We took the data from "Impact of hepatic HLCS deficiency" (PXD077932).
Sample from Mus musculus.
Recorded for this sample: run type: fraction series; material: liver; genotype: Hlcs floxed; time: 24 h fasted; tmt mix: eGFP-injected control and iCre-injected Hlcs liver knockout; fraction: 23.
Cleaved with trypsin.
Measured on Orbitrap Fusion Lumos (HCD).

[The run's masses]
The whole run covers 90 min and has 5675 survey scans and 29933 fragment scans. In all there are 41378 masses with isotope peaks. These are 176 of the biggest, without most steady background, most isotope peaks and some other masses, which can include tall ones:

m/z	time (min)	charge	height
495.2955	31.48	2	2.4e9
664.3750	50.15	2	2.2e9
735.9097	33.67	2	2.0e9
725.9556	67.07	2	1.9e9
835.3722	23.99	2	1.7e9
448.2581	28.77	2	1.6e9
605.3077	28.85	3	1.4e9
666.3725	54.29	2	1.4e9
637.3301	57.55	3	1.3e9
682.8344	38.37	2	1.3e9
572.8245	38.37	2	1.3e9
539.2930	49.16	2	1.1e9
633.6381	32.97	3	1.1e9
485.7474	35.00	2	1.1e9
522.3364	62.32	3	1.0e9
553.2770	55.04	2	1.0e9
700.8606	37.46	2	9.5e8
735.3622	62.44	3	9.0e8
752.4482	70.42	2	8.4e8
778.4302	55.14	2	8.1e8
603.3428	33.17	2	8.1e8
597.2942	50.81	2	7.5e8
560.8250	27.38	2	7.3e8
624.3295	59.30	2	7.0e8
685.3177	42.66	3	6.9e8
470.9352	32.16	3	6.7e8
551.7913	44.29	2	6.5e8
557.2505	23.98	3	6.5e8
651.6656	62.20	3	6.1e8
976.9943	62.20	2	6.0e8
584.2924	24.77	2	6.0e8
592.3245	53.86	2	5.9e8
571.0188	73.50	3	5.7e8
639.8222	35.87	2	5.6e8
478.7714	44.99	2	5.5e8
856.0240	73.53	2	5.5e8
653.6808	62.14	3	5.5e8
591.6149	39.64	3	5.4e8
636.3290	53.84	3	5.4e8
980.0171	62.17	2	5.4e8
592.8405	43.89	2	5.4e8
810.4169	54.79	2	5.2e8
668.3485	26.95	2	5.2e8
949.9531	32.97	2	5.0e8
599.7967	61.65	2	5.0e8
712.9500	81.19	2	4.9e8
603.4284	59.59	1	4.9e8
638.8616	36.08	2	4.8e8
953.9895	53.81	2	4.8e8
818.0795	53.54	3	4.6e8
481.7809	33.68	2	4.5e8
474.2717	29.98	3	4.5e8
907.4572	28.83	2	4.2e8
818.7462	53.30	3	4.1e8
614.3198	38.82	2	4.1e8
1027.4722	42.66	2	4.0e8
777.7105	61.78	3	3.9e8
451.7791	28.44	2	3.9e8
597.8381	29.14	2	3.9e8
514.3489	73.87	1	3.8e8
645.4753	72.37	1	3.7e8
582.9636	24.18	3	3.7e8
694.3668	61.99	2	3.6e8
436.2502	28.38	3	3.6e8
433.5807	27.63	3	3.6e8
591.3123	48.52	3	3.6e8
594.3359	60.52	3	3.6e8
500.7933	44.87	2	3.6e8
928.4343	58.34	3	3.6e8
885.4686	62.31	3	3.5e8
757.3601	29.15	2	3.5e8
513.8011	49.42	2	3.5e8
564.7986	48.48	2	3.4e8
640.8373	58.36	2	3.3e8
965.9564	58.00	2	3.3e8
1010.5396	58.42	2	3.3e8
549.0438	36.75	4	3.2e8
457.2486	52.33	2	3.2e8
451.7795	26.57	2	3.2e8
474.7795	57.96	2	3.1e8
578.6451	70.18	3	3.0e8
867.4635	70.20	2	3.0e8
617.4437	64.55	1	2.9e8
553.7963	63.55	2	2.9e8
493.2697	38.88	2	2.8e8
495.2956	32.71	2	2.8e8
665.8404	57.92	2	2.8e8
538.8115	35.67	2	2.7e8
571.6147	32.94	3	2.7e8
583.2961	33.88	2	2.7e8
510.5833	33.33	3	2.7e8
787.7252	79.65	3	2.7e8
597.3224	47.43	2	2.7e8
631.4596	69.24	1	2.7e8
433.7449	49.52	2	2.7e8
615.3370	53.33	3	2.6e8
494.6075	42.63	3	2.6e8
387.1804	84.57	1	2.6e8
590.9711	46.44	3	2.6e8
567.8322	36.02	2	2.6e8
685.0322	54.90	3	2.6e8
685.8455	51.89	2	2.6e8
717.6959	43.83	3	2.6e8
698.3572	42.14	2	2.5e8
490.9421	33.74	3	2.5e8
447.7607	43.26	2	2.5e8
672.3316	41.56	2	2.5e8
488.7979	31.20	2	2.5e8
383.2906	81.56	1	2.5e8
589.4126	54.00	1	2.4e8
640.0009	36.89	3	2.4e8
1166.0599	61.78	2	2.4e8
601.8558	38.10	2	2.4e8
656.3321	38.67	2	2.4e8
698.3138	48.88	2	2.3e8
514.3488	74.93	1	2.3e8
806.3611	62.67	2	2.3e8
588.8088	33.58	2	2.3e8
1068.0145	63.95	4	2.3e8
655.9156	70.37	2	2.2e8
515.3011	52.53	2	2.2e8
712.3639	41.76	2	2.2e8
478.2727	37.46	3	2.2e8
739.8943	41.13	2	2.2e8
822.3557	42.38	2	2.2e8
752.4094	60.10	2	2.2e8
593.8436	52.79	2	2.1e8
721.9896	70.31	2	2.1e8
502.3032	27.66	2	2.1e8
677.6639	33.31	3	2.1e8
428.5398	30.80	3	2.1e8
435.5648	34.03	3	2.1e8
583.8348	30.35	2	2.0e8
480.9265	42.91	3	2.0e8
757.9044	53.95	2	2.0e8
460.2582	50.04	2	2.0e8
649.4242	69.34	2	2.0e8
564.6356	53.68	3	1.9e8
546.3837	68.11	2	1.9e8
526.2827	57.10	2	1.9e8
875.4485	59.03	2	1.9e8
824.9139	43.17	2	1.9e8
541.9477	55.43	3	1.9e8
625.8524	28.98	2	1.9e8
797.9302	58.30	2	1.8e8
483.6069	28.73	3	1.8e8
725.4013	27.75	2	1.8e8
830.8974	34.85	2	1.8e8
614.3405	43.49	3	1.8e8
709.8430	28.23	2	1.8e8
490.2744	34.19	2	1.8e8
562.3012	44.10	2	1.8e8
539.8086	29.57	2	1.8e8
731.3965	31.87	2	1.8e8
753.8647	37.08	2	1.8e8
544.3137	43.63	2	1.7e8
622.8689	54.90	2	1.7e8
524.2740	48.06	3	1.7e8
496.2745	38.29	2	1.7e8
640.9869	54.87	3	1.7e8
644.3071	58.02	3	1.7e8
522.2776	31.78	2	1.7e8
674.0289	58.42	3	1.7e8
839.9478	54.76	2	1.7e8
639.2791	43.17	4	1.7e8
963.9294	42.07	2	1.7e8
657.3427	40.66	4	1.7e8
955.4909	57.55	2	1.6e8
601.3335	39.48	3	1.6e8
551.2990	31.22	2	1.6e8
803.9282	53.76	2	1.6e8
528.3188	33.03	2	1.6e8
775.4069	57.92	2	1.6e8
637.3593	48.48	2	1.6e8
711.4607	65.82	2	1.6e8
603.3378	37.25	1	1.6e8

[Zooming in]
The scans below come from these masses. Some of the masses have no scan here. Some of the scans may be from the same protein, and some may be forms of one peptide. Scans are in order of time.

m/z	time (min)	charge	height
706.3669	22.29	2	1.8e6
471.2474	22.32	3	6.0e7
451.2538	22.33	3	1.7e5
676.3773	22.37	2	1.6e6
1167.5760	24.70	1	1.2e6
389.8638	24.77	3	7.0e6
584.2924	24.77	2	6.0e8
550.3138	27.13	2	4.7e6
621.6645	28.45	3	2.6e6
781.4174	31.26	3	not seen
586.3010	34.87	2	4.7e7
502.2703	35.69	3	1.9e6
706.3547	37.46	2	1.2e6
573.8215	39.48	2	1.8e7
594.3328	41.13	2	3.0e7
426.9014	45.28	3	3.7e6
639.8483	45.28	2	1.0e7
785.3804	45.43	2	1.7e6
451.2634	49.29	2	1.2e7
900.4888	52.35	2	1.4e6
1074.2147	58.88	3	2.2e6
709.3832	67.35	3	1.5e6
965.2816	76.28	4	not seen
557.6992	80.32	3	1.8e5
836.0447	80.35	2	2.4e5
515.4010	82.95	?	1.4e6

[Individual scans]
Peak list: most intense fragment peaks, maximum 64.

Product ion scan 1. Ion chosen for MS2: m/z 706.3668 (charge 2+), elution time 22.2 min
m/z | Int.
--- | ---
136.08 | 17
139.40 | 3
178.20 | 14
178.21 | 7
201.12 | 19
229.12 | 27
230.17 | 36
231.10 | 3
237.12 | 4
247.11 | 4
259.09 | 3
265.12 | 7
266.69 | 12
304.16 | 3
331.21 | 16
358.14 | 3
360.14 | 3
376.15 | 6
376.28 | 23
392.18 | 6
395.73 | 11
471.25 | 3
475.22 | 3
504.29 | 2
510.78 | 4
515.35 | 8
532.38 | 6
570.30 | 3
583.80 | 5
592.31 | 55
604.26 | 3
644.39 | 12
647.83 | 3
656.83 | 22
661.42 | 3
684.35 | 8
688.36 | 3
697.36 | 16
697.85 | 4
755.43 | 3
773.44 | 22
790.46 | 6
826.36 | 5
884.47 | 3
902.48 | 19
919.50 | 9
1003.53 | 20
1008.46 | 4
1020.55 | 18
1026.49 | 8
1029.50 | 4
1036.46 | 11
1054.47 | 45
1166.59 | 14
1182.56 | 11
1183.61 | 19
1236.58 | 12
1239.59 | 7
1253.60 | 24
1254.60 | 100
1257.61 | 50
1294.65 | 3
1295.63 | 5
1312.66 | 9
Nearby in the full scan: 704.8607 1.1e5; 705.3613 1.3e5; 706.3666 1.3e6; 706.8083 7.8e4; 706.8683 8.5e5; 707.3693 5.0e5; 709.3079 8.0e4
Peak identities:
mz,ion
592.31,y7(2+)
230.17,intact tag
229.12,b2
376.28,y1
773.44,y4-17
656.83,y8(2+)
1003.53,y6-17
201.12,a2
902.48,y5-17
1183.61,y7
1020.55,y6
136.08,Imm-Y
697.36,precursor-18(2+)
1166.59,y7-17
644.39,y3-17
395.73,y4(2+)
1036.46,b8
1312.66,y8
919.50,y5
515.35,y2-17
265.12,internal-YT
532.38,y2
790.46,y4
392.18,b3
583.80,y7-17(2+)
1295.63,y8-17
697.85,precursor-17(2+)
1008.46,a8
237.12,internal-YT-28
510.78,y6(2+)
247.11,internal-YT-18
661.42,y3
231.10,internal-TE
647.83,y8-18(2+)
1294.65,y8-18
604.26,b5-18
475.22,b4-18
360.14,internal-TEE
259.09,internal-EE
Proposed peptide: VEYTEEERK(tmt), probability 0.99
Protein: Phenylalanine-4-hydroxylase (Pah, P16331)

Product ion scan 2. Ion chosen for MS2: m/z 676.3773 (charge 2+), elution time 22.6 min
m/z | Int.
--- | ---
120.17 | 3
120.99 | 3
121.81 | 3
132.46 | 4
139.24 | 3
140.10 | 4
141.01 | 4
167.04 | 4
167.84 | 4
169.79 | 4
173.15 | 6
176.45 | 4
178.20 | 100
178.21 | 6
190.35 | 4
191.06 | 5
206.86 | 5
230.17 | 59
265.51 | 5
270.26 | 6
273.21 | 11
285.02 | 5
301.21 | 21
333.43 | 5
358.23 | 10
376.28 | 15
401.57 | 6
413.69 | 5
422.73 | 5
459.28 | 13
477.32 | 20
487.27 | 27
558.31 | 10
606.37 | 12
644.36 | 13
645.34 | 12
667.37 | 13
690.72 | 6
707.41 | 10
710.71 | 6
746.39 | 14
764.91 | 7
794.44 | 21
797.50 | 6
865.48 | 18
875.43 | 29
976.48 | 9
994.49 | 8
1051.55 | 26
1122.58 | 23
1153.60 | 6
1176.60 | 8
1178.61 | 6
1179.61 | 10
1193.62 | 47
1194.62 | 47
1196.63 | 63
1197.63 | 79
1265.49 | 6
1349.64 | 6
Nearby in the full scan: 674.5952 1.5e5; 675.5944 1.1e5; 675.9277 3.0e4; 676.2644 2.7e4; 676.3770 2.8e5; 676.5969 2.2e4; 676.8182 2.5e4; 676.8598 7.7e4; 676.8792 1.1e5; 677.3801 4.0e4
Peak identities:
mz,ion
230.17,intact tag
875.43,b7
487.27,b3
1051.55,y8
301.21,b1
794.44,y5
477.32,y2
865.48,y6
376.28,y1
746.39,b6
667.37,precursor-18(2+)
459.28,a3
645.34,b5
606.37,y3
273.21,a1
558.31,b4
707.41,y4
358.23,b2
976.48,b8
Proposed peptide: (tmt)-AGEASTETK(tmt), probability 0.99
Protein: WW domain-binding protein 4 (Wbp4, Q61048)

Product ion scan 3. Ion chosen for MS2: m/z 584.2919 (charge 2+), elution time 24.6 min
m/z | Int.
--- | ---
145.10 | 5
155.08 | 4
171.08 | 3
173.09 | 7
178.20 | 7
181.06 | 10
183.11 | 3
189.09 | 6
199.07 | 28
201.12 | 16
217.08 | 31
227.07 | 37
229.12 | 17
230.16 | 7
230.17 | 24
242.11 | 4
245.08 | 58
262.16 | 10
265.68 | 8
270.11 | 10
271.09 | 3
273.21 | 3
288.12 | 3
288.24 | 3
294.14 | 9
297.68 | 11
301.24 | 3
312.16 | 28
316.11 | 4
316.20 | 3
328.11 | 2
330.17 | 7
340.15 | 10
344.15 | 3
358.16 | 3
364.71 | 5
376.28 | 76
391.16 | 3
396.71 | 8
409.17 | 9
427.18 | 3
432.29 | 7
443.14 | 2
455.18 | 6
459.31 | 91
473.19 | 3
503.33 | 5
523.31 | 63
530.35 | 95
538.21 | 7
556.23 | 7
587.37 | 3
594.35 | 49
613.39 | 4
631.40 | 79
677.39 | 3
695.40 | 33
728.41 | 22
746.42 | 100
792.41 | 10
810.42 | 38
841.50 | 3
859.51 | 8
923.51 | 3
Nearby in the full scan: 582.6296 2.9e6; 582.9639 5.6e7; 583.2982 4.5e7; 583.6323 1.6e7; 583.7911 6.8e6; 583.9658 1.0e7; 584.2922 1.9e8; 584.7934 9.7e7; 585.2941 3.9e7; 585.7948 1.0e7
Peak identities:
mz,ion
746.42,y5-64
530.35,y3-64
459.31,y2-64
631.40,y4-64
376.28,y1
523.31,y2
245.08,b2
594.35,y3
810.42,y5
227.07,b2-18
695.40,y4
217.08,a2
230.17,intact tag
340.15,b3-18
270.11,internal-DTA-18
792.41,y5-18
859.51,y6-64
396.71,y5-18(2+)
330.17,a3
556.23,b5-18
455.18,b4-18
344.15,internal-DID
358.16,b3
288.12,internal-DTA
473.19,b4
923.51,y6
677.39,y4-18
Proposed peptide: EDIDTAM(ox)K(tmt), probability 0.99
Protein: Hydroxyacyl-coenzyme A dehydrogenase, mitochondrial (Hadh, Q61425)

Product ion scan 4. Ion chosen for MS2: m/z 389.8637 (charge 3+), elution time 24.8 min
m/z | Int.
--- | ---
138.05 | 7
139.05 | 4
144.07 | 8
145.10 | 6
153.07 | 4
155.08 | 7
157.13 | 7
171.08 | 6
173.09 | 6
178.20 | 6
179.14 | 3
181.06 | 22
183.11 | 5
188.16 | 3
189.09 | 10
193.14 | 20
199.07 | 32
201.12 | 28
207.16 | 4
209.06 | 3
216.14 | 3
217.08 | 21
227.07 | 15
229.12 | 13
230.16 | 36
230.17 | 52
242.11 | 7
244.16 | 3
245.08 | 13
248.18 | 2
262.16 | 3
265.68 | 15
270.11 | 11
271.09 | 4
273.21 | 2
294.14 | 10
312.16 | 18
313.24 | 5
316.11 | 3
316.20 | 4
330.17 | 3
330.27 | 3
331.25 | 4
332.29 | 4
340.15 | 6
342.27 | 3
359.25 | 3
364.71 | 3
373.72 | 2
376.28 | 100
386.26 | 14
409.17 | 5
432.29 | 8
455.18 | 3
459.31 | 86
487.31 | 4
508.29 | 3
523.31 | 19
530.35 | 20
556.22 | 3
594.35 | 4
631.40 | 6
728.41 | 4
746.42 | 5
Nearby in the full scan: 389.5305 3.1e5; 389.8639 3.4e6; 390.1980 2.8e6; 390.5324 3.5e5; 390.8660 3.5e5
The same neutral mass as scan 3, in a different charge state and at about the same time. Recurring here: that scan's b2, y1, y2 and y3.
Peak identities:
mz,ion
376.28,y1
459.31,y2-64
230.17,intact tag
230.16,y2-64(2+)
217.08,a2
530.35,y3-64
523.31,y2
227.07,b2-18
245.08,b2
340.15,b3-18
631.40,y4-64
746.42,y5-64
594.35,y3
330.17,a3
556.22,b5-18
455.18,b4-18
359.25,y1-17
262.16,y2(2+)
Proposed peptide: EDIDTAM(ox)K(tmt), probability 0.98
Protein: Hydroxyacyl-coenzyme A dehydrogenase, mitochondrial (Hadh, Q61425)

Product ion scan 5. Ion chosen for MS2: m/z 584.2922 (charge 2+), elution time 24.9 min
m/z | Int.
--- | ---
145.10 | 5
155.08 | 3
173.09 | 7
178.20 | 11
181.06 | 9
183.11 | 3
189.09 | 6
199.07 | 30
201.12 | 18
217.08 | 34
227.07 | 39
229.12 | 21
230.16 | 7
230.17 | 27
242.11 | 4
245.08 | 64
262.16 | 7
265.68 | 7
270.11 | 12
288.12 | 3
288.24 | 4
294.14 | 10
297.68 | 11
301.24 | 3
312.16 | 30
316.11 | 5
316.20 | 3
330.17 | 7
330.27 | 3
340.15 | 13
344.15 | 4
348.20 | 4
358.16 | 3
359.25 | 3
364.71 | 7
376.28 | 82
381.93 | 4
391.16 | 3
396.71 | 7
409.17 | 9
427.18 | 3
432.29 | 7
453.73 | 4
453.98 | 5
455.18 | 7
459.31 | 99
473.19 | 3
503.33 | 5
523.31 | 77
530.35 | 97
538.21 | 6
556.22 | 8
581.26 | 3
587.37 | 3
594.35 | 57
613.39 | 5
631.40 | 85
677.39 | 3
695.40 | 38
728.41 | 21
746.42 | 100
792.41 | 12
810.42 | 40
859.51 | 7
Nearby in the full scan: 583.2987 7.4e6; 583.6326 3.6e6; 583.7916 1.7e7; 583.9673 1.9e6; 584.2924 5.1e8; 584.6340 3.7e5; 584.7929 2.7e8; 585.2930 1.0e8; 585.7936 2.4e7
Same neutral mass as scan 4, at another charge and at about the same time. Shared peaks include that scan's b2, y1, y2 and y3.
Peak identities:
mz,ion
746.42,y5-64
459.31,y2-64
530.35,y3-64
631.40,y4-64
376.28,y1
523.31,y2
245.08,b2
594.35,y3
810.42,y5
227.07,b2-18
695.40,y4
217.08,a2
230.17,intact tag
229.12,internal-DI
201.12,internal-DI-28
340.15,b3-18
792.41,y5-18
270.11,internal-DTA-18
556.22,b5-18
859.51,y6-64
455.18,b4-18
330.17,a3
396.71,y5-18(2+)
173.09,internal-TA
145.10,internal-TA-28
344.15,internal-DID
348.20,y4(2+)
677.39,y4-18
288.12,internal-DTA
155.08,internal-TA-18
316.20,y4-64(2+)
473.19,b4
359.25,y1-17
358.16,b3
Proposed peptide: EDIDTAM(ox)K(tmt), probability 0.99
Protein: Hydroxyacyl-coenzyme A dehydrogenase, mitochondrial (Hadh, Q61425)

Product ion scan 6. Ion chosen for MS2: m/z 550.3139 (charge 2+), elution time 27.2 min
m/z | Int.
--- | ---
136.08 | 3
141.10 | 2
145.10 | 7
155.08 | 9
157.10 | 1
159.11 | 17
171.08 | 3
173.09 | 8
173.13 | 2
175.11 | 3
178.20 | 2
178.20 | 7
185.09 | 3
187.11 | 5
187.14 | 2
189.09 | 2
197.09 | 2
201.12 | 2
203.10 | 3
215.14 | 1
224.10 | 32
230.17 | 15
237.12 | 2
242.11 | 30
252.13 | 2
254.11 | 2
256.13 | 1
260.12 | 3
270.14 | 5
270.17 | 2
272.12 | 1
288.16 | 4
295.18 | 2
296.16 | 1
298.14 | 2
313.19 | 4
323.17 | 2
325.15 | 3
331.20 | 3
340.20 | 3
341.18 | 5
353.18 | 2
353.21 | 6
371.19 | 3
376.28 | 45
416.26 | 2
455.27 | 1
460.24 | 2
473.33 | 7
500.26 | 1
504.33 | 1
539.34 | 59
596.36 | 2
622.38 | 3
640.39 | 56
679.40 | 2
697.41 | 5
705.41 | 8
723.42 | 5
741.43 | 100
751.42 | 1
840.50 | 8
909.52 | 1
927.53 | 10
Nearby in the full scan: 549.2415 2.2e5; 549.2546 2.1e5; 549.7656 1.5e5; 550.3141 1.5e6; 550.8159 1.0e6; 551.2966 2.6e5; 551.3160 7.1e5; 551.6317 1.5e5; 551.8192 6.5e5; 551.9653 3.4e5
Peak identities:
mz,ion
741.43,y4
539.34,y2
640.39,y3
376.28,y1
242.11,b3-18
159.11,internal-SV-28
230.17,intact tag
927.53,y6
155.08,b2-18
840.50,y5
173.09,b2
145.10,a2
270.14,internal-TSV-18
341.18,b4-18
187.11,internal-SV
723.42,y4-18
288.16,internal-TSV
136.08,Imm-Y
175.11,internal-TT-28
203.10,internal-TT
260.12,b3
622.38,y3-18
185.09,internal-TT-18
171.08,internal-TS-18
201.12,internal-VT
460.24,b5
189.09,internal-TS
173.13,internal-VT-28
455.27,y6-18(2+)
909.52,y6-18
Proposed peptide: ATSVTTYK(tmt), probability 0.99
Protein: Microsomal triglyceride transfer protein large subunit (Mttp, O08601)

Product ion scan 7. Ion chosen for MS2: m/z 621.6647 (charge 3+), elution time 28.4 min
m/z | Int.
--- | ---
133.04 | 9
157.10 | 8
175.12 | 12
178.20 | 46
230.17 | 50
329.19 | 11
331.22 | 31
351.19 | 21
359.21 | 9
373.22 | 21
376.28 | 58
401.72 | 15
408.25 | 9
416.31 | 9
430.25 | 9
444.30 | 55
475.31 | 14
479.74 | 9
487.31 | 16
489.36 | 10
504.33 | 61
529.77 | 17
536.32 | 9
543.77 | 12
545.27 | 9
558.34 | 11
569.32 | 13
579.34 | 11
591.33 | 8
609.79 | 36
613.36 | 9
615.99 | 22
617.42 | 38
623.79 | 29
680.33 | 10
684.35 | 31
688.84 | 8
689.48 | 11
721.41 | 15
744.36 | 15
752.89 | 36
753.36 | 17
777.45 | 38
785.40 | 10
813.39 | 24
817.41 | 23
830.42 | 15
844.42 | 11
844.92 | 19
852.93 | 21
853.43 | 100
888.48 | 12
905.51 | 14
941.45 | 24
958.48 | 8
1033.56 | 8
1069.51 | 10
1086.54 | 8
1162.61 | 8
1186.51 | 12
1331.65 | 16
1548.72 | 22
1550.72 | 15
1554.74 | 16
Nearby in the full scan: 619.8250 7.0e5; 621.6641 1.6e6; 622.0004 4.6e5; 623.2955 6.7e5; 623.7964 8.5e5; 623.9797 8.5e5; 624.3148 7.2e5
Peak identities:
mz,ion
504.33,y2
376.28,y1
230.17,intact tag
777.45,y4
617.42,y3
752.89,y10(2+)
331.22,a1
684.35,b4-17
623.79,b8(2+)
813.39,b5-17
941.45,b6-17
615.99,precursor-17(3+)
351.19,b4(2+)
487.31,y2-17
744.36,b10(2+)
830.42,b5
905.51,y5
569.32,b3-17
543.77,b7(2+)
888.48,y5-17
680.33,b9(2+)
1069.51,b7-17
479.74,b6(2+)
430.25,b2
359.21,b1
133.04,Imm-C(cam)
1033.56,y6
958.48,b6
1162.61,y7
1086.54,b7
Proposed peptide: (tmt)-EARDEQQC(cam)LQK(tmt), probability 0.99
Protein: Delta(14)-sterol reductase TM7SF2 (Tm7sf2, Q71KT5)

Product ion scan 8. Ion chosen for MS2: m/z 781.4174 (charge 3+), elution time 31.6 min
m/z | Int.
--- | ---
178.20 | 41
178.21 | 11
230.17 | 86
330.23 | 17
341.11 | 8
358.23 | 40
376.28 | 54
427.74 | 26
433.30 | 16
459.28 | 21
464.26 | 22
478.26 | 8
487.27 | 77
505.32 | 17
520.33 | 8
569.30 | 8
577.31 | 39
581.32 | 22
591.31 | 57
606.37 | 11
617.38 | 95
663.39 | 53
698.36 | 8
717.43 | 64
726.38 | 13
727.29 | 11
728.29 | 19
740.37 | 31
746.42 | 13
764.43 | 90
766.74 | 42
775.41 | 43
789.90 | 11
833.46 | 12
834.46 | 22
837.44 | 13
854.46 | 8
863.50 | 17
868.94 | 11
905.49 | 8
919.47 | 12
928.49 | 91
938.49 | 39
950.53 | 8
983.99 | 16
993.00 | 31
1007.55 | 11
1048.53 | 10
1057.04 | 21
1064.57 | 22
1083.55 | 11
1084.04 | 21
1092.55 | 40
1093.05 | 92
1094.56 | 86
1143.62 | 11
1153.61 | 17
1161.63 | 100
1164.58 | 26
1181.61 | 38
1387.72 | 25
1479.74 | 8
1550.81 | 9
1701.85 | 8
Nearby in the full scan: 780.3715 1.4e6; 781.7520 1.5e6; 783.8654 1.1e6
Peak identities:
mz,ion
1161.63,y10
928.49,y16(2+)
764.43,y5
230.17,intact tag
487.27,b2
591.31,b8(2+)
376.28,y1
663.39,y4
775.41,precursor-18(3+)
358.23,b1
938.49,b6-17
1181.61,b8
993.00,y17(2+)
740.37,b12(2+)
1164.58,b8-17
427.74,b5(2+)
1387.72,y12
1064.57,y9
581.32,y10(2+)
459.28,a2
505.32,y2
330.23,a1
863.50,y6
1153.61,a8
983.99,b17(2+)
746.42,y5-18
837.44,b5-17
789.90,b13(2+)
1007.55,y8
1143.62,y10-18
868.94,b15(2+)
606.37,y3
854.46,b5
478.26,b6(2+)
698.36,b4
950.53,y7
1479.74,b12
Proposed peptide: (tmt)-QEPNRTPEPGGSVTGTEK(tmt), probability 0.99
Protein: Protein FAM210B, mitochondrial (Fam210b, Q9D8B6)

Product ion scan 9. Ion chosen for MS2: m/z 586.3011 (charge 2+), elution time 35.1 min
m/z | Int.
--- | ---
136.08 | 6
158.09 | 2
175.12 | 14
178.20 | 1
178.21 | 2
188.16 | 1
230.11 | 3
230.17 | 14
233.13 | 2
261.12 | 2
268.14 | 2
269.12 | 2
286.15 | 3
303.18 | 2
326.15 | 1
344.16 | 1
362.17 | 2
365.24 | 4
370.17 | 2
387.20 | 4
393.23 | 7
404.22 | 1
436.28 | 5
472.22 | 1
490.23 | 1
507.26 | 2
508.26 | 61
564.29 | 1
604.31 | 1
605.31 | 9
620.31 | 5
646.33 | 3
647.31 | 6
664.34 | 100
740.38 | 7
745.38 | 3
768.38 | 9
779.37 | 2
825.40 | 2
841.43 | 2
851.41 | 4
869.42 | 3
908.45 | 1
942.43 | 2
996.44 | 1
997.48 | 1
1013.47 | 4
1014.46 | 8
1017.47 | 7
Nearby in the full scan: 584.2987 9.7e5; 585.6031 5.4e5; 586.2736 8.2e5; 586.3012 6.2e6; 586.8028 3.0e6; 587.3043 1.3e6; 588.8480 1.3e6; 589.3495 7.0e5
Peak identities:
mz,ion
664.34,y5
508.26,b2
175.12,y1
230.17,intact tag
768.38,b4
605.31,b3
393.23,b1
740.38,a4
647.31,y5-17
136.08,Imm-Y
365.24,a1
387.20,y3-17
851.41,b5-18
286.15,y2-17
869.42,b5
230.11,internal-TQ
646.33,y5-18
841.43,a5
158.09,y1-17
261.12,internal-PY
779.37,y6
233.13,internal-PY-28
362.17,internal-PYT
303.18,y2
404.22,y3
344.16,internal-PYT-18
997.48,b6
490.23,internal-PYTQ
Proposed peptide: (tmt)-YDPYTQR, probability 0.99
Protein: Phenylalanine-4-hydroxylase (Pah, P16331)

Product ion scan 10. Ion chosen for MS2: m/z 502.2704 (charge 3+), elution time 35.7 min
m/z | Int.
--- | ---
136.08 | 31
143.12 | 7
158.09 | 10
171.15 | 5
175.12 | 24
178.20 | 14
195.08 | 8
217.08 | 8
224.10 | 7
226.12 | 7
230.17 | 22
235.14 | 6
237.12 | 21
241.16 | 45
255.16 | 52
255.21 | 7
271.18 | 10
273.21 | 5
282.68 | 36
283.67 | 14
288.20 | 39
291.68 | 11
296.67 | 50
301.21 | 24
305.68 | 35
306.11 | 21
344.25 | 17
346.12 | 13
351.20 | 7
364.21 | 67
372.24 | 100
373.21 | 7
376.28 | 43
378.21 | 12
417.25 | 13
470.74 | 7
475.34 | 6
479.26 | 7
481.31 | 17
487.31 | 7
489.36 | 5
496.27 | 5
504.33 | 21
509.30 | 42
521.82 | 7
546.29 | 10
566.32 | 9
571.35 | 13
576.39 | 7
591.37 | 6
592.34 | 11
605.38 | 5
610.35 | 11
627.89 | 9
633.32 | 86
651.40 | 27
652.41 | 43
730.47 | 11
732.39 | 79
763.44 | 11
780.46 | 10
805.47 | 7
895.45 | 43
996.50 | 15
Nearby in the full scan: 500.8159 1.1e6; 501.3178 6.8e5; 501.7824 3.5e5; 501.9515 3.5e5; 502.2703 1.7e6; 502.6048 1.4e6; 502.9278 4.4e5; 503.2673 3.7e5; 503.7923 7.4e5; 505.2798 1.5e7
Peak identities:
mz,ion
372.24,b2
633.32,y5
732.39,y6
255.16,b3(2+)
296.67,b4-18(2+)
895.45,y7
509.30,b3
288.20,y2
305.68,b4(2+)
136.08,Imm-Y
175.12,y1
301.21,b1
230.17,intact tag
481.31,a3
344.25,a2
996.50,y8
346.12,internal-SEE
417.25,y3
378.21,b5-18(2+)
610.35,b4
592.34,b4-18
271.18,y2-17
546.29,y4
158.09,y1-17
217.08,internal-SE
273.21,a1
496.27,precursor-18(3+)
Proposed peptide: (tmt)-AAHTYVSEELR, probability 0.99
Protein: 1-aminocyclopropane-1-carboxylate synthase-like protein 1 (Accs, A2AIG8)

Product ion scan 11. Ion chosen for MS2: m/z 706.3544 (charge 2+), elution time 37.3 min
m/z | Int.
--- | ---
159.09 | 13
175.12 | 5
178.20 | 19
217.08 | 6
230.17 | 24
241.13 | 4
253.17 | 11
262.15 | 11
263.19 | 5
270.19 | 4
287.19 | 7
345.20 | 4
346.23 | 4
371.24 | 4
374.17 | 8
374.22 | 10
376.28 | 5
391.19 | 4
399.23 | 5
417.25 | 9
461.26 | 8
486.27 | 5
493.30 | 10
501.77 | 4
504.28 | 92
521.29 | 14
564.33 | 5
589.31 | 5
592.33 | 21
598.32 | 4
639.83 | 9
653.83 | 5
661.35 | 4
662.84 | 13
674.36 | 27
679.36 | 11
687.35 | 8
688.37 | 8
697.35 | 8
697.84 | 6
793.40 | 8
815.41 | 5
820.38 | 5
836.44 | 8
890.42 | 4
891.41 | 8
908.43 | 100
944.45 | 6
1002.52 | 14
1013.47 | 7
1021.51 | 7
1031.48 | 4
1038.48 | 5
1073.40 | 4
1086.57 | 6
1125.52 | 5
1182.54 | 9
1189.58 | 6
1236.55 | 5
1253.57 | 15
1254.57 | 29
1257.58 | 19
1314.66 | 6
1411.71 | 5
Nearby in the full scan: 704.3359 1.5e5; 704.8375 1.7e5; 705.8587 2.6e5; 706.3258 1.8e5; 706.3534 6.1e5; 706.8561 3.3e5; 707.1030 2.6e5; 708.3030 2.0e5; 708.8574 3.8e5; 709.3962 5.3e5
Peak identities:
mz,ion
908.43,b7
504.28,y4
230.17,intact tag
592.33,b4
521.29,b3
679.36,b5
374.22,b2
493.30,a3
891.41,y8
697.35,precursor-18(2+)
374.17,y3-17
793.40,b6
1021.51,b8
287.19,b1
697.84,precursor-17(2+)
217.08,y2-18
564.33,a4
820.38,y7
653.83,b10(2+)
1125.52,y10
589.31,b9(2+)
399.23,internal-IRE
486.27,y4-18
1038.48,y9
890.42,b7-18
346.23,a2
270.19,internal-IR
661.35,b5-18
391.19,y3
Proposed peptide: (tmt)-GSFASNDIRES, probability 0.99
Protein: Microsomal triglyceride transfer protein large subunit (Mttp, O08601)

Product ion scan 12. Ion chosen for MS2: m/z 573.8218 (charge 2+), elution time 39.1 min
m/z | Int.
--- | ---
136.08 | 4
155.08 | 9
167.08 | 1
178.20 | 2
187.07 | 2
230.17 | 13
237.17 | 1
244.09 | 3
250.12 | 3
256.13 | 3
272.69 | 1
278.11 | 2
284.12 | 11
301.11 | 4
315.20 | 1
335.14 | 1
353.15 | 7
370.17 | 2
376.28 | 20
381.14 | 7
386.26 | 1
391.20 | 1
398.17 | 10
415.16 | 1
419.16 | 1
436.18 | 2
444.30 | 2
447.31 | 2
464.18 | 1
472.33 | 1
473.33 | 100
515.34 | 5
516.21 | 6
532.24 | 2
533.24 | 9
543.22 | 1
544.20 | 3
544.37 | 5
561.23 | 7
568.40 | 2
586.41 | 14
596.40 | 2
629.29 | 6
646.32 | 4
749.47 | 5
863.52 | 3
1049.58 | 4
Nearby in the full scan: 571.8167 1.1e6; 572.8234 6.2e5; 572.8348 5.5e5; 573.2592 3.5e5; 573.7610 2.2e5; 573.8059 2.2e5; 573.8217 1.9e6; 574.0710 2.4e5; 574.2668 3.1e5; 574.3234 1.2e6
Peak identities:
mz,ion
473.33,y2
376.28,y1
586.41,y3
230.17,intact tag
398.17,b3
533.24,a4
561.23,b4
749.47,y4
136.08,Imm-Y
370.17,a3
568.40,y3-18
543.22,b4-18
Proposed peptide: YSFYLPK(tmt), probability 0.95
Protein: A disintegrin and metalloproteinase with thrombospondin motifs 15 (Adamts15, P59384)

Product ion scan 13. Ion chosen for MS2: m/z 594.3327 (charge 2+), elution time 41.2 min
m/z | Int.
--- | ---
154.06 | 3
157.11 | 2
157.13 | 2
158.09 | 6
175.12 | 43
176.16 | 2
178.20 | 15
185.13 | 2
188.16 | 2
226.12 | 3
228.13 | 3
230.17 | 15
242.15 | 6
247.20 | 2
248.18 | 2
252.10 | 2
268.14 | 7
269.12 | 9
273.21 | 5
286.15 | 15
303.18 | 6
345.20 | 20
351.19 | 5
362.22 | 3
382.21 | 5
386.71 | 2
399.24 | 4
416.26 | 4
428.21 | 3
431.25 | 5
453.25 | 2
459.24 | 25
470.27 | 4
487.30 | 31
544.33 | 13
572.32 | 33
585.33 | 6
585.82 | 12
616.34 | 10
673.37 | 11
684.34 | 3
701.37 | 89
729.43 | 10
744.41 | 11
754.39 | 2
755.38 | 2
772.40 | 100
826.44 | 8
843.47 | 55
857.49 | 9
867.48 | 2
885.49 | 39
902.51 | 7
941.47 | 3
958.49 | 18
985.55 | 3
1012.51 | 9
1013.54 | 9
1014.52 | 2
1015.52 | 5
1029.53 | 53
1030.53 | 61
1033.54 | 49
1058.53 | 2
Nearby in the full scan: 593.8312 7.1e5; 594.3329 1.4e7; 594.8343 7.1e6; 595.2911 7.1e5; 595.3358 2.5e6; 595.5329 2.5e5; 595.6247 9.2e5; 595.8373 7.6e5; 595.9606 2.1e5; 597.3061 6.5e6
Peak identities:
mz,ion
772.40,b5
701.37,b4
843.47,y7
175.12,y1
885.49,b6
572.32,b3
487.30,y4
459.24,b2
345.20,b1
286.15,y2-17
230.17,intact tag
544.33,a3
585.82,precursor-17(2+)
673.37,a4
744.41,a5
616.34,y5
729.43,y6
1013.54,b7
857.49,a6
826.44,y7-17
158.09,y1-17
585.33,precursor-18(2+)
242.15,internal-LQ
303.18,y2
431.25,a2
399.24,y3-17
470.27,y4-17
416.26,y3
228.13,internal-NL
684.34,b4-17
985.55,a7
428.21,internal-NLEA
755.38,b5-17
157.13,internal-AL-28
754.39,b5-18
867.48,b6-18
185.13,internal-AL
157.11,y1-18
Proposed peptide: (tmt)-DNLEALQR, probability 0.99
Protein: Microsomal triglyceride transfer protein large subunit (Mttp, O08601)

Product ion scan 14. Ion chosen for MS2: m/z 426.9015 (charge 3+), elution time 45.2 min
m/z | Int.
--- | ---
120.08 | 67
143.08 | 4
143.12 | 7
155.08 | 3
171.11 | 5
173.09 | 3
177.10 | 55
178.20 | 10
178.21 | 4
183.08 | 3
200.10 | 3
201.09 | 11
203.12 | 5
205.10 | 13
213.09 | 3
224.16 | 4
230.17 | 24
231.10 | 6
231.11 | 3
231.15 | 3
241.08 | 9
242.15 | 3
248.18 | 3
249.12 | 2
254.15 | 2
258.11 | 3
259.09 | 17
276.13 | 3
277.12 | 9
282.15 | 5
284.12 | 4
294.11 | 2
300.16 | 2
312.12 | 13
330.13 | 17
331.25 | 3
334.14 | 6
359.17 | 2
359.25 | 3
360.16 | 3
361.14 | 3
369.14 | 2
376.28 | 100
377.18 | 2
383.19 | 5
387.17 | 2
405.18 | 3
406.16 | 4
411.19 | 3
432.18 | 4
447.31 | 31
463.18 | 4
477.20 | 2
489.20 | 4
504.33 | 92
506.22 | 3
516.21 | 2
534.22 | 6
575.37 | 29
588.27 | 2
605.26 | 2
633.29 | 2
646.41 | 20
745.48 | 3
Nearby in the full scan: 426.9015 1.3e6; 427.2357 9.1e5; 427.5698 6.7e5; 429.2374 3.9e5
Peak identities:
mz,ion
376.28,y1
504.33,y3
120.08,Imm-F
177.10,a2
447.31,y2
575.37,y4
230.17,intact tag
646.41,y5
330.13,internal-EEA
259.09,internal-EE
205.10,b2
312.12,internal-EEA-18
201.09,internal-EA
241.08,internal-EE-18
277.12,internal-FE
143.12,internal-AV-28
534.22,b5
231.10,internal-EE-28
334.14,b3
171.11,internal-AV
282.15,internal-EAV-18
143.08,internal-AA
224.16,y2(2+)
406.16,internal-FEE
463.18,b4
173.09,internal-EA-28
506.22,a5
200.10,internal-AAG
242.15,internal-AVA
183.08,internal-EA-18
745.48,y6
359.25,y1-17
300.16,internal-EAV
477.20,internal-FEEA
516.21,b5-18
249.12,internal-FE-28
633.29,b6
Proposed peptide: GFEEAVAAGAK(tmt), probability 0.99
Protein: Hydroxymethylglutaryl-CoA lyase, mitochondrial (Hmgcl, P38060)

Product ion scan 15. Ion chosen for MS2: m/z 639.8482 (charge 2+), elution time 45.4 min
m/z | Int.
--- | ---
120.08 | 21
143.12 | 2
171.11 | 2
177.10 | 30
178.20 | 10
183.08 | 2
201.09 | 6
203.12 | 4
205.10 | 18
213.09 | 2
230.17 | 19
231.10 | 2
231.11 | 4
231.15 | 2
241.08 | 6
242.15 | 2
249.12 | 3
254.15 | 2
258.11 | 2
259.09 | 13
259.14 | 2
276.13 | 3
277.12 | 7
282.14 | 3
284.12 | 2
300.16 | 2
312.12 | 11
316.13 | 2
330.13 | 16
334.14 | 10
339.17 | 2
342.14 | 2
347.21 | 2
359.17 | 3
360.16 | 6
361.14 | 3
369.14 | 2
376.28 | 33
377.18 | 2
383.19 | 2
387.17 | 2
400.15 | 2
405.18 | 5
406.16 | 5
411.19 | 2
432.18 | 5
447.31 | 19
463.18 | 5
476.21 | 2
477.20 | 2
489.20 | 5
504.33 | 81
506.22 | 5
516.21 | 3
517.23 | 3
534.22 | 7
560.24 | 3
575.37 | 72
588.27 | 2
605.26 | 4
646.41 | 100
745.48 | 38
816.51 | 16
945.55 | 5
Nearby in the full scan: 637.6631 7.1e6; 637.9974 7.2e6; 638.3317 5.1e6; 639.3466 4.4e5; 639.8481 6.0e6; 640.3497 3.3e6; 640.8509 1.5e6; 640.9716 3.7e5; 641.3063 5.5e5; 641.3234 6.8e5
Same neutral mass as scan 14, at another charge and at about the same time. Recurring here: scan 14's b4, b5, y1, y2, y3, y4, y5 and y6.
Peak identities:
mz,ion
646.41,y5
504.33,y3
575.37,y4
745.48,y6
376.28,y1
177.10,a2
120.08,Imm-F
230.17,intact tag
447.31,y2
205.10,b2
330.13,internal-EEA
816.51,y7
259.09,internal-EE
312.12,internal-EEA-18
334.14,b3
277.12,internal-FE
534.22,b5
241.08,internal-EE-18
201.09,internal-EA
945.55,y8
463.18,b4
406.16,internal-FEE
506.22,a5
516.21,b5-18
282.14,internal-EAV-18
249.12,internal-FE-28
171.11,internal-AV
183.08,internal-EA-18
477.20,internal-FEEA
300.16,internal-EAV
242.15,internal-AVA
231.10,internal-EE-28
143.12,internal-AV-28
316.13,b3-18
Proposed peptide: GFEEAVAAGAK(tmt), probability 0.99
Protein: Hydroxymethylglutaryl-CoA lyase, mitochondrial (Hmgcl, P38060)

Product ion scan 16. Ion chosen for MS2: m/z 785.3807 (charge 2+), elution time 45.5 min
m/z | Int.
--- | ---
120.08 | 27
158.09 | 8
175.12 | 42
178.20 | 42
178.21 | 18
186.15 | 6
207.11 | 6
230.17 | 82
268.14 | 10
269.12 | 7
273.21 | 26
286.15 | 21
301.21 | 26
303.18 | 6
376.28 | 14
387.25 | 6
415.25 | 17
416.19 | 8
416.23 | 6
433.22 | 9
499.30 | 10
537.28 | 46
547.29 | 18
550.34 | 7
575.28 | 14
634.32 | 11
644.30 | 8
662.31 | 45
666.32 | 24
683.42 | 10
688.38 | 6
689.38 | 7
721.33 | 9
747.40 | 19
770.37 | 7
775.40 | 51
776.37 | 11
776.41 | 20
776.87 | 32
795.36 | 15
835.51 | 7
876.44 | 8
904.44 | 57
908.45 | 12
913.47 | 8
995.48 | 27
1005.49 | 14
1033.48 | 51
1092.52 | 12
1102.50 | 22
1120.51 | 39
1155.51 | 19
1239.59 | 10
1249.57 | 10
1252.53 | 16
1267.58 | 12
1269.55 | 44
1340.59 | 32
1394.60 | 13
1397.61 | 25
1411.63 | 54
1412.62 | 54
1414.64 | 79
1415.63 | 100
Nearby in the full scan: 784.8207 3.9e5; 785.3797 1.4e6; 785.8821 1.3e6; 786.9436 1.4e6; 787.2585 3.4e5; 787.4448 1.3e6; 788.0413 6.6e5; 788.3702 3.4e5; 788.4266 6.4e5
Peak identities:
mz,ion
230.17,intact tag
904.44,b6
775.40,b5
1033.48,b7
537.28,y4
662.31,b4
1269.55,y10
175.12,y1
1120.51,b8
776.87,precursor-17(2+)
120.08,Imm-F
995.48,y8
273.21,a1
301.21,b1
666.32,y5
1102.50,b8-18
286.15,y2-17
1155.51,y9
747.40,a5
547.29,a3
415.25,b2
1252.53,y10-17
795.36,y6
1005.49,a7
575.28,b3
1267.58,b9
1092.52,a8
908.45,y7
776.37,precursor-18(2+)
634.32,a4
1249.57,b9-18
1239.59,a9
433.22,y3-17
158.09,y1-17
876.44,a6
644.30,b4-18
303.18,y2
387.25,a2
Proposed peptide: (tmt)-ANC(cam)SIEESFQR, probability 0.99
Protein: Hydroxymethylglutaryl-CoA lyase, mitochondrial (Hmgcl, P38060)

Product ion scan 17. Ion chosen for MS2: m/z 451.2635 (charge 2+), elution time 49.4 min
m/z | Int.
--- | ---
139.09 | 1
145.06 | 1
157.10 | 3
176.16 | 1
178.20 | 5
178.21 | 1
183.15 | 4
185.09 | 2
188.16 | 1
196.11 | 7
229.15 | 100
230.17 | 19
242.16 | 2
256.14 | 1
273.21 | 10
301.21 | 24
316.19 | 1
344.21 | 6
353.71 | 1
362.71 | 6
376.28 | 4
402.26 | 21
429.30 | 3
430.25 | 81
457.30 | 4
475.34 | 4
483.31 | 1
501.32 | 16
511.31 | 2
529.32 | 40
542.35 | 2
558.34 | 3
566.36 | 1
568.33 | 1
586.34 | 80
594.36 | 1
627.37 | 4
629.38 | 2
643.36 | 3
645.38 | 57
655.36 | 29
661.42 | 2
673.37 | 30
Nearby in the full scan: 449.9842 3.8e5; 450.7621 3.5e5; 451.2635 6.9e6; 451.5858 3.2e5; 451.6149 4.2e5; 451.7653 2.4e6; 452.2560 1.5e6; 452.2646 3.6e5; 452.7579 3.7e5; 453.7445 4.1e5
Peak identities:
mz,ion
229.15,y2
430.25,b2
586.34,b4
645.38,a5
529.32,b3
673.37,b5
655.36,b5-18
301.21,b1
402.26,a2
230.17,intact tag
501.32,a3
273.21,a1
558.34,a4
157.10,internal-VG
511.31,b3-18
185.09,internal-SP
316.19,y3
568.33,b4-18
145.06,internal-GS
Proposed peptide: (tmt)-AEVGSPL, probability 0.95
Protein: CDGSH iron-sulfur domain-containing protein 3, mitochondrial (Cisd3, B1AR13)

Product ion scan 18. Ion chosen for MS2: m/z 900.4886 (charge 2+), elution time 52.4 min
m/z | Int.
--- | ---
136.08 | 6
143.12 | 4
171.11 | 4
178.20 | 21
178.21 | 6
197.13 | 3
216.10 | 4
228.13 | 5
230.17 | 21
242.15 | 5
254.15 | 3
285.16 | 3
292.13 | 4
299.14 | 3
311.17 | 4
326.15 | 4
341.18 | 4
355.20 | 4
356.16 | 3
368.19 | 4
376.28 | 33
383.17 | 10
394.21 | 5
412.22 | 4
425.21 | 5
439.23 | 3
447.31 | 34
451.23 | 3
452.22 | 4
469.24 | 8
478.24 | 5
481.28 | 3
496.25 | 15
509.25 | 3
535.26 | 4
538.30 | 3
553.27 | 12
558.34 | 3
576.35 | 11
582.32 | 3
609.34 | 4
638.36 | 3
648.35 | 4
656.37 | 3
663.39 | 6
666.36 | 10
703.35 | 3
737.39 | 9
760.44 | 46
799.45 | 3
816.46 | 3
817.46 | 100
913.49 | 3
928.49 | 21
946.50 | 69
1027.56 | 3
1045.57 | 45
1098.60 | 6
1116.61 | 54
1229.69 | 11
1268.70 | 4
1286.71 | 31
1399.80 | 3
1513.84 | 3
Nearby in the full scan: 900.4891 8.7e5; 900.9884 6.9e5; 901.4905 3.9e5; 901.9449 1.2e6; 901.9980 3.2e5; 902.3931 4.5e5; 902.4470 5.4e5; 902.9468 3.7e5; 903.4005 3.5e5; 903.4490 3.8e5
Peak identities:
mz,ion
817.46,y6
946.50,y7
1116.61,y9
760.44,y5
1045.57,y8
447.31,y2
376.28,y1
1286.71,y11
928.49,y7-18
230.17,intact tag
496.25,b7-18
553.27,b8-18
576.35,y3
1229.69,y10
666.36,b9-18
383.17,b6-18
737.39,b10-18
1098.60,y9-18
663.39,y4
228.13,internal-GGL
242.15,internal-GLA
171.11,internal-GL
1268.70,y11-18
216.10,internal-GTG
143.12,internal-GL-28
326.15,b5-18
1399.80,y12
285.16,internal-GGLG
799.45,y6-18
1513.84,y14
1027.56,y8-18
558.34,y3-18
Proposed peptide: GAGTGGLGLAVEGPSEAK(tmt), probability 0.99
Protein: Filamin-A (Flna, Q8BTM8)

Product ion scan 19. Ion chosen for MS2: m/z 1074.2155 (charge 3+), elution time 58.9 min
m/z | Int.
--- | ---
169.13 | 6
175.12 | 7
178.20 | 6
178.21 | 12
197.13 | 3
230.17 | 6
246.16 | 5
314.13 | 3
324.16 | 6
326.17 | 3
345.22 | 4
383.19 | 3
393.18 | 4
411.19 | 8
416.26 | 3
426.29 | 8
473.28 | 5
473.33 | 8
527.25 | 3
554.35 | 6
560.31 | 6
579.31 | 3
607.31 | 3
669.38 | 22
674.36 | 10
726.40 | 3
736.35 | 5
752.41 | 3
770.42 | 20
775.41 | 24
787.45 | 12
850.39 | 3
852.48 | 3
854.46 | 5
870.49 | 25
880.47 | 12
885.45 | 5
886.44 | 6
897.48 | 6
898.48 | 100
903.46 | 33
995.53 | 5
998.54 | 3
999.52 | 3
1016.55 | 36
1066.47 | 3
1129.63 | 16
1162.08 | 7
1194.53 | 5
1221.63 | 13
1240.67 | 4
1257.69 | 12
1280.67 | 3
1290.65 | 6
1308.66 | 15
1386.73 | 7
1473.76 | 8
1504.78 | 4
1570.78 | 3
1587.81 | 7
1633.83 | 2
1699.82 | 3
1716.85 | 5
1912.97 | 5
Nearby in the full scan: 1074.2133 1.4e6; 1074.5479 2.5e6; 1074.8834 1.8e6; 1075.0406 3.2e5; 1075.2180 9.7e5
Peak identities:
mz,ion
898.48,b6
1016.55,y10
903.46,y9
870.49,a6
775.41,y8
669.38,b4
770.42,b5
1129.63,y11
1308.66,b10
1221.63,b9
880.47,b6-18
1257.69,y12
674.36,y7
426.29,b2
411.19,internal-PPES
1473.76,y14
175.12,y1
1587.81,y15
1386.73,y13
1162.08,y22(2+)
554.35,b3
886.44,y9-17
324.16,internal-PPE
169.13,internal-PV-28
560.31,y6
1290.65,b10-18
230.17,intact tag
246.16,y2
995.53,b7
1912.97,y18
1716.85,y16
473.28,y5
885.45,y9-18
1240.67,y12-17
1504.78,b12
345.22,y3
197.13,internal-PV
752.41,b5-18
607.31,internal-PPESPV
326.17,internal-PVE
1280.67,a10
527.25,internal-PVENS
999.52,y10-17
998.54,y10-18
314.13,internal-PES
1699.82,y16-17
416.26,y4
1570.78,y15-17
1633.83,b13
Proposed peptide: (tmt)-PVQDTQPPESPVENSEQLLQTNSGAVAR, probability 0.99
Protein: Mitochondrial antiviral-signaling protein (Mavs, Q8VCF0)

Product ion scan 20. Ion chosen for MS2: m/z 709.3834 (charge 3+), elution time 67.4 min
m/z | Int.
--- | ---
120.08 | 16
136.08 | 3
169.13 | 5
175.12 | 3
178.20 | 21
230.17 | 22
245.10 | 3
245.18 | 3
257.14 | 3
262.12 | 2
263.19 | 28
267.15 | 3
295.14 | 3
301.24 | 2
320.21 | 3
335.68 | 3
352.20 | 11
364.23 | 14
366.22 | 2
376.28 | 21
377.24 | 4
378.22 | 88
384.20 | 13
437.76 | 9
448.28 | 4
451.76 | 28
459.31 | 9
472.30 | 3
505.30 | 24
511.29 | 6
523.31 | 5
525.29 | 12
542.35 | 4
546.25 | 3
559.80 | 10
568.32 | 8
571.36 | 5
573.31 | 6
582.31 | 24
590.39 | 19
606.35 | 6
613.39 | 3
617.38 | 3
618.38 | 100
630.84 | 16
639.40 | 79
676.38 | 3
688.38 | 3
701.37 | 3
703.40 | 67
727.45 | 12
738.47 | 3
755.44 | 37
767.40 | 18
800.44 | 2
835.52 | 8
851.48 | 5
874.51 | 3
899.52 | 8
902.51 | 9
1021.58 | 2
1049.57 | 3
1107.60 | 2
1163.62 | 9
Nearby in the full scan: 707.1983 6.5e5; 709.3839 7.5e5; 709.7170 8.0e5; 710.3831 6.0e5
Peak identities:
mz,ion
618.38,b4
378.22,b5(2+)
703.40,y4-64
755.44,b5
451.76,b6(2+)
582.31,b8(2+)
505.30,b3
230.17,intact tag
376.28,y1
590.39,a4
767.40,y4
630.84,b9(2+)
120.08,Imm-F
384.20,y4(2+)
525.29,b7(2+)
727.45,a5
352.20,y4-64(2+)
1163.62,b8
459.31,y2-64
902.51,b6
899.52,y6-64
606.35,y3-64
573.31,b8-18(2+)
523.31,y2
377.24,b1
448.28,b2
1049.57,b7
874.51,a6
267.15,internal-FF-28
295.14,internal-FF
546.25,internal-HFFN
335.68,y3(2+)
245.10,internal-PM(ox)
1021.58,a7
262.12,internal-FN
Proposed peptide: (tmt)-FAGLHFFNPVPM(ox)M(ox)K(tmt), probability 0.99
Protein: Hydroxyacyl-coenzyme A dehydrogenase, mitochondrial (Hadh, Q61425)

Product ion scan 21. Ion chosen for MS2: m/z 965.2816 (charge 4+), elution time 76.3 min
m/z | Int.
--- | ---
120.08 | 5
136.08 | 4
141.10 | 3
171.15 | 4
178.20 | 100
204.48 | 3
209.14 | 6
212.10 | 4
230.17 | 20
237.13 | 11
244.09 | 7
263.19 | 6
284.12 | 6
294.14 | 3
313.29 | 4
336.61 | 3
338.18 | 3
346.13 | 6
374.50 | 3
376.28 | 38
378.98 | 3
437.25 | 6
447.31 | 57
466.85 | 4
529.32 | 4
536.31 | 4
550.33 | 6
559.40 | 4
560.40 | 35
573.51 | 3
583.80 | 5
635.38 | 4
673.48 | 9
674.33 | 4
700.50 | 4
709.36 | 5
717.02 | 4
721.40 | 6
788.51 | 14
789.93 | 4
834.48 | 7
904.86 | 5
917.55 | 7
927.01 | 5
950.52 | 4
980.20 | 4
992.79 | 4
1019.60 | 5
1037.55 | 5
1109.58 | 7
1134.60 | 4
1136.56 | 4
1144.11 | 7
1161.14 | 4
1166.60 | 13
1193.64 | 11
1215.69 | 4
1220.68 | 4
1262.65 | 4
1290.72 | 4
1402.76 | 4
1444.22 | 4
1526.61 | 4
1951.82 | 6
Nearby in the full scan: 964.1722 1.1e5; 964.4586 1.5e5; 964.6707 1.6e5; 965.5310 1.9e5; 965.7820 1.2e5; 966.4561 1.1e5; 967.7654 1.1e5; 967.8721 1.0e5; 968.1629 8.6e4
Peak identities:
mz,ion
447.31,y2
376.28,y1
560.40,y3
230.17,intact tag
788.51,y5
1166.60,b13
237.13,b2
673.48,y4
917.55,y6
834.48,b9
244.09,internal-DQ
1109.58,b12
209.14,a2
550.33,b5
346.13,internal-TED
437.25,b4
721.40,b8
583.80,b13(2+)
1215.69,b14-64
1134.60,b25-18(2+)
338.18,b3
Proposed peptide: HVTVIGGGLM(ox)GAGIAQVAAATGHTVVLVDQTEDILAK(tmt), probability 0.90
Protein: Hydroxyacyl-coenzyme A dehydrogenase, mitochondrial (Hadh, Q61425)

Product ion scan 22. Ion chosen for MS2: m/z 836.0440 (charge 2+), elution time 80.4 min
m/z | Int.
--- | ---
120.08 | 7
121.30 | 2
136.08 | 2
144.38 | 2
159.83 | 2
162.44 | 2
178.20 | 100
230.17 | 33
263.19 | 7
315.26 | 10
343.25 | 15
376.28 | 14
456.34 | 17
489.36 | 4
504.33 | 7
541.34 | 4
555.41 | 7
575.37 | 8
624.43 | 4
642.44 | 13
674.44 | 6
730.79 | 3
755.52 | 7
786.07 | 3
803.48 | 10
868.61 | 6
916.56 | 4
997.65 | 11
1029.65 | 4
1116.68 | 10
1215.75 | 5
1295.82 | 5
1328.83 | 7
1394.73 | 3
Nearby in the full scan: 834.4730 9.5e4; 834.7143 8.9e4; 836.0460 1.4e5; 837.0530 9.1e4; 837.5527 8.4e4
Peak identities:
mz,ion
230.17,intact tag
456.34,b2
343.25,b1
376.28,y1
642.44,b4
997.65,b7
803.48,y5
1116.68,y8
315.26,a1
575.37,y3
755.52,b5
555.41,b3
1328.83,y10
504.33,y2
674.44,y4
868.61,b6
1215.75,y9
1295.82,b10
624.43,b4-18
1029.65,y7
916.56,y6
Proposed peptide: (tmt)-ILVSLIEVAQK(tmt), probability 0.99
Protein: Ubiquitin-associated domain-containing protein 1 (Ubac1, Q8VDI7)

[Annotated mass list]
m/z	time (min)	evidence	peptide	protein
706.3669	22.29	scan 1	VEYTEEERK(tmt)	Pah
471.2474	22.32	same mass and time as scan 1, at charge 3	VEYTEEERK(tmt)	Pah
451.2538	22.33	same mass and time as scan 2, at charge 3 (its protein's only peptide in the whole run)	(tmt)-AGEASTETK(tmt)	Wbp4 (rests on one peptide)
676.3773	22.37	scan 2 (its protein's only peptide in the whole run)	(tmt)-AGEASTETK(tmt)	Wbp4 (rests on one peptide)
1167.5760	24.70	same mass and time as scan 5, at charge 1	EDIDTAM(ox)K(tmt)	Hadh
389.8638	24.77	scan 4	EDIDTAM(ox)K(tmt)	Hadh
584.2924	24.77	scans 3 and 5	EDIDTAM(ox)K(tmt)	Hadh
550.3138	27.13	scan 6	ATSVTTYK(tmt)	Mttp
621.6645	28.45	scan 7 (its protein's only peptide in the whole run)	(tmt)-EARDEQQC(cam)LQK(tmt)	Tm7sf2 (rests on one peptide)
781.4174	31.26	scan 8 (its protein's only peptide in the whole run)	(tmt)-QEPNRTPEPGGSVTGTEK(tmt)	Fam210b (rests on one peptide)
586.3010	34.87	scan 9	(tmt)-YDPYTQR	Pah
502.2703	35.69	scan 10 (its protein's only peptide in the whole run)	(tmt)-AAHTYVSEELR	Accs (rests on one peptide)
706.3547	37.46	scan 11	(tmt)-GSFASNDIRES	Mttp
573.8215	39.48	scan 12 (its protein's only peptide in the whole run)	YSFYLPK(tmt)	Adamts15 (rests on one peptide)
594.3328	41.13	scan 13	(tmt)-DNLEALQR	Mttp
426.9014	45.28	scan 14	GFEEAVAAGAK(tmt)	Hmgcl
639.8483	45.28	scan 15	GFEEAVAAGAK(tmt)	Hmgcl
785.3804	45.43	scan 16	(tmt)-ANC(cam)SIEESFQR	Hmgcl
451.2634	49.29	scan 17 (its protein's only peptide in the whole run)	(tmt)-AEVGSPL	Cisd3 (rests on one peptide)
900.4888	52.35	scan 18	GAGTGGLGLAVEGPSEAK(tmt)	Flna
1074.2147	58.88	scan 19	(tmt)-PVQDTQPPESPVENSEQLLQTNSGAVAR	Mavs
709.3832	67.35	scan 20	(tmt)-FAGLHFFNPVPM(ox)M(ox)K(tmt)	Hadh
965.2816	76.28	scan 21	HVTVIGGGLM(ox)GAGIAQVAAATGHTVVLVDQTEDILAK(tmt)	Hadh
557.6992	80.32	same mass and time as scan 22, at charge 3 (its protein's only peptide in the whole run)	(tmt)-ILVSLIEVAQK(tmt)	Ubac1 (rests on one peptide)
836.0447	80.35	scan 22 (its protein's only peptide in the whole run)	(tmt)-ILVSLIEVAQK(tmt)	Ubac1 (rests on one peptide)
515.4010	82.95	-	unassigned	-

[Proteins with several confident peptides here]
- Scans 1 and 9: 2 peptides of Phenylalanine-4-hydroxylase (Pah, P16331). These scans cover residues 177-185 and 414-420 of its 453 residues.
- Scans 3, 4, 5, 20 and 21: 3 peptides of Hydroxyacyl-coenzyme A dehydrogenase, mitochondrial (Hadh, Q61425). These scans cover residues 29-65, 166-179 and 242-249 of its 314 residues.
- Scans 6, 11 and 13: 3 peptides of Microsomal triglyceride transfer protein large subunit (Mttp, O08601). These scans cover residues 114-121, 214-221 and 417-427 of its 894 residues.
- Scans 14, 15 and 16: 2 peptides of Hydroxymethylglutaryl-CoA lyase, mitochondrial (Hmgcl, P38060). These scans cover residues 112-122 and 139-149 of its 325 residues.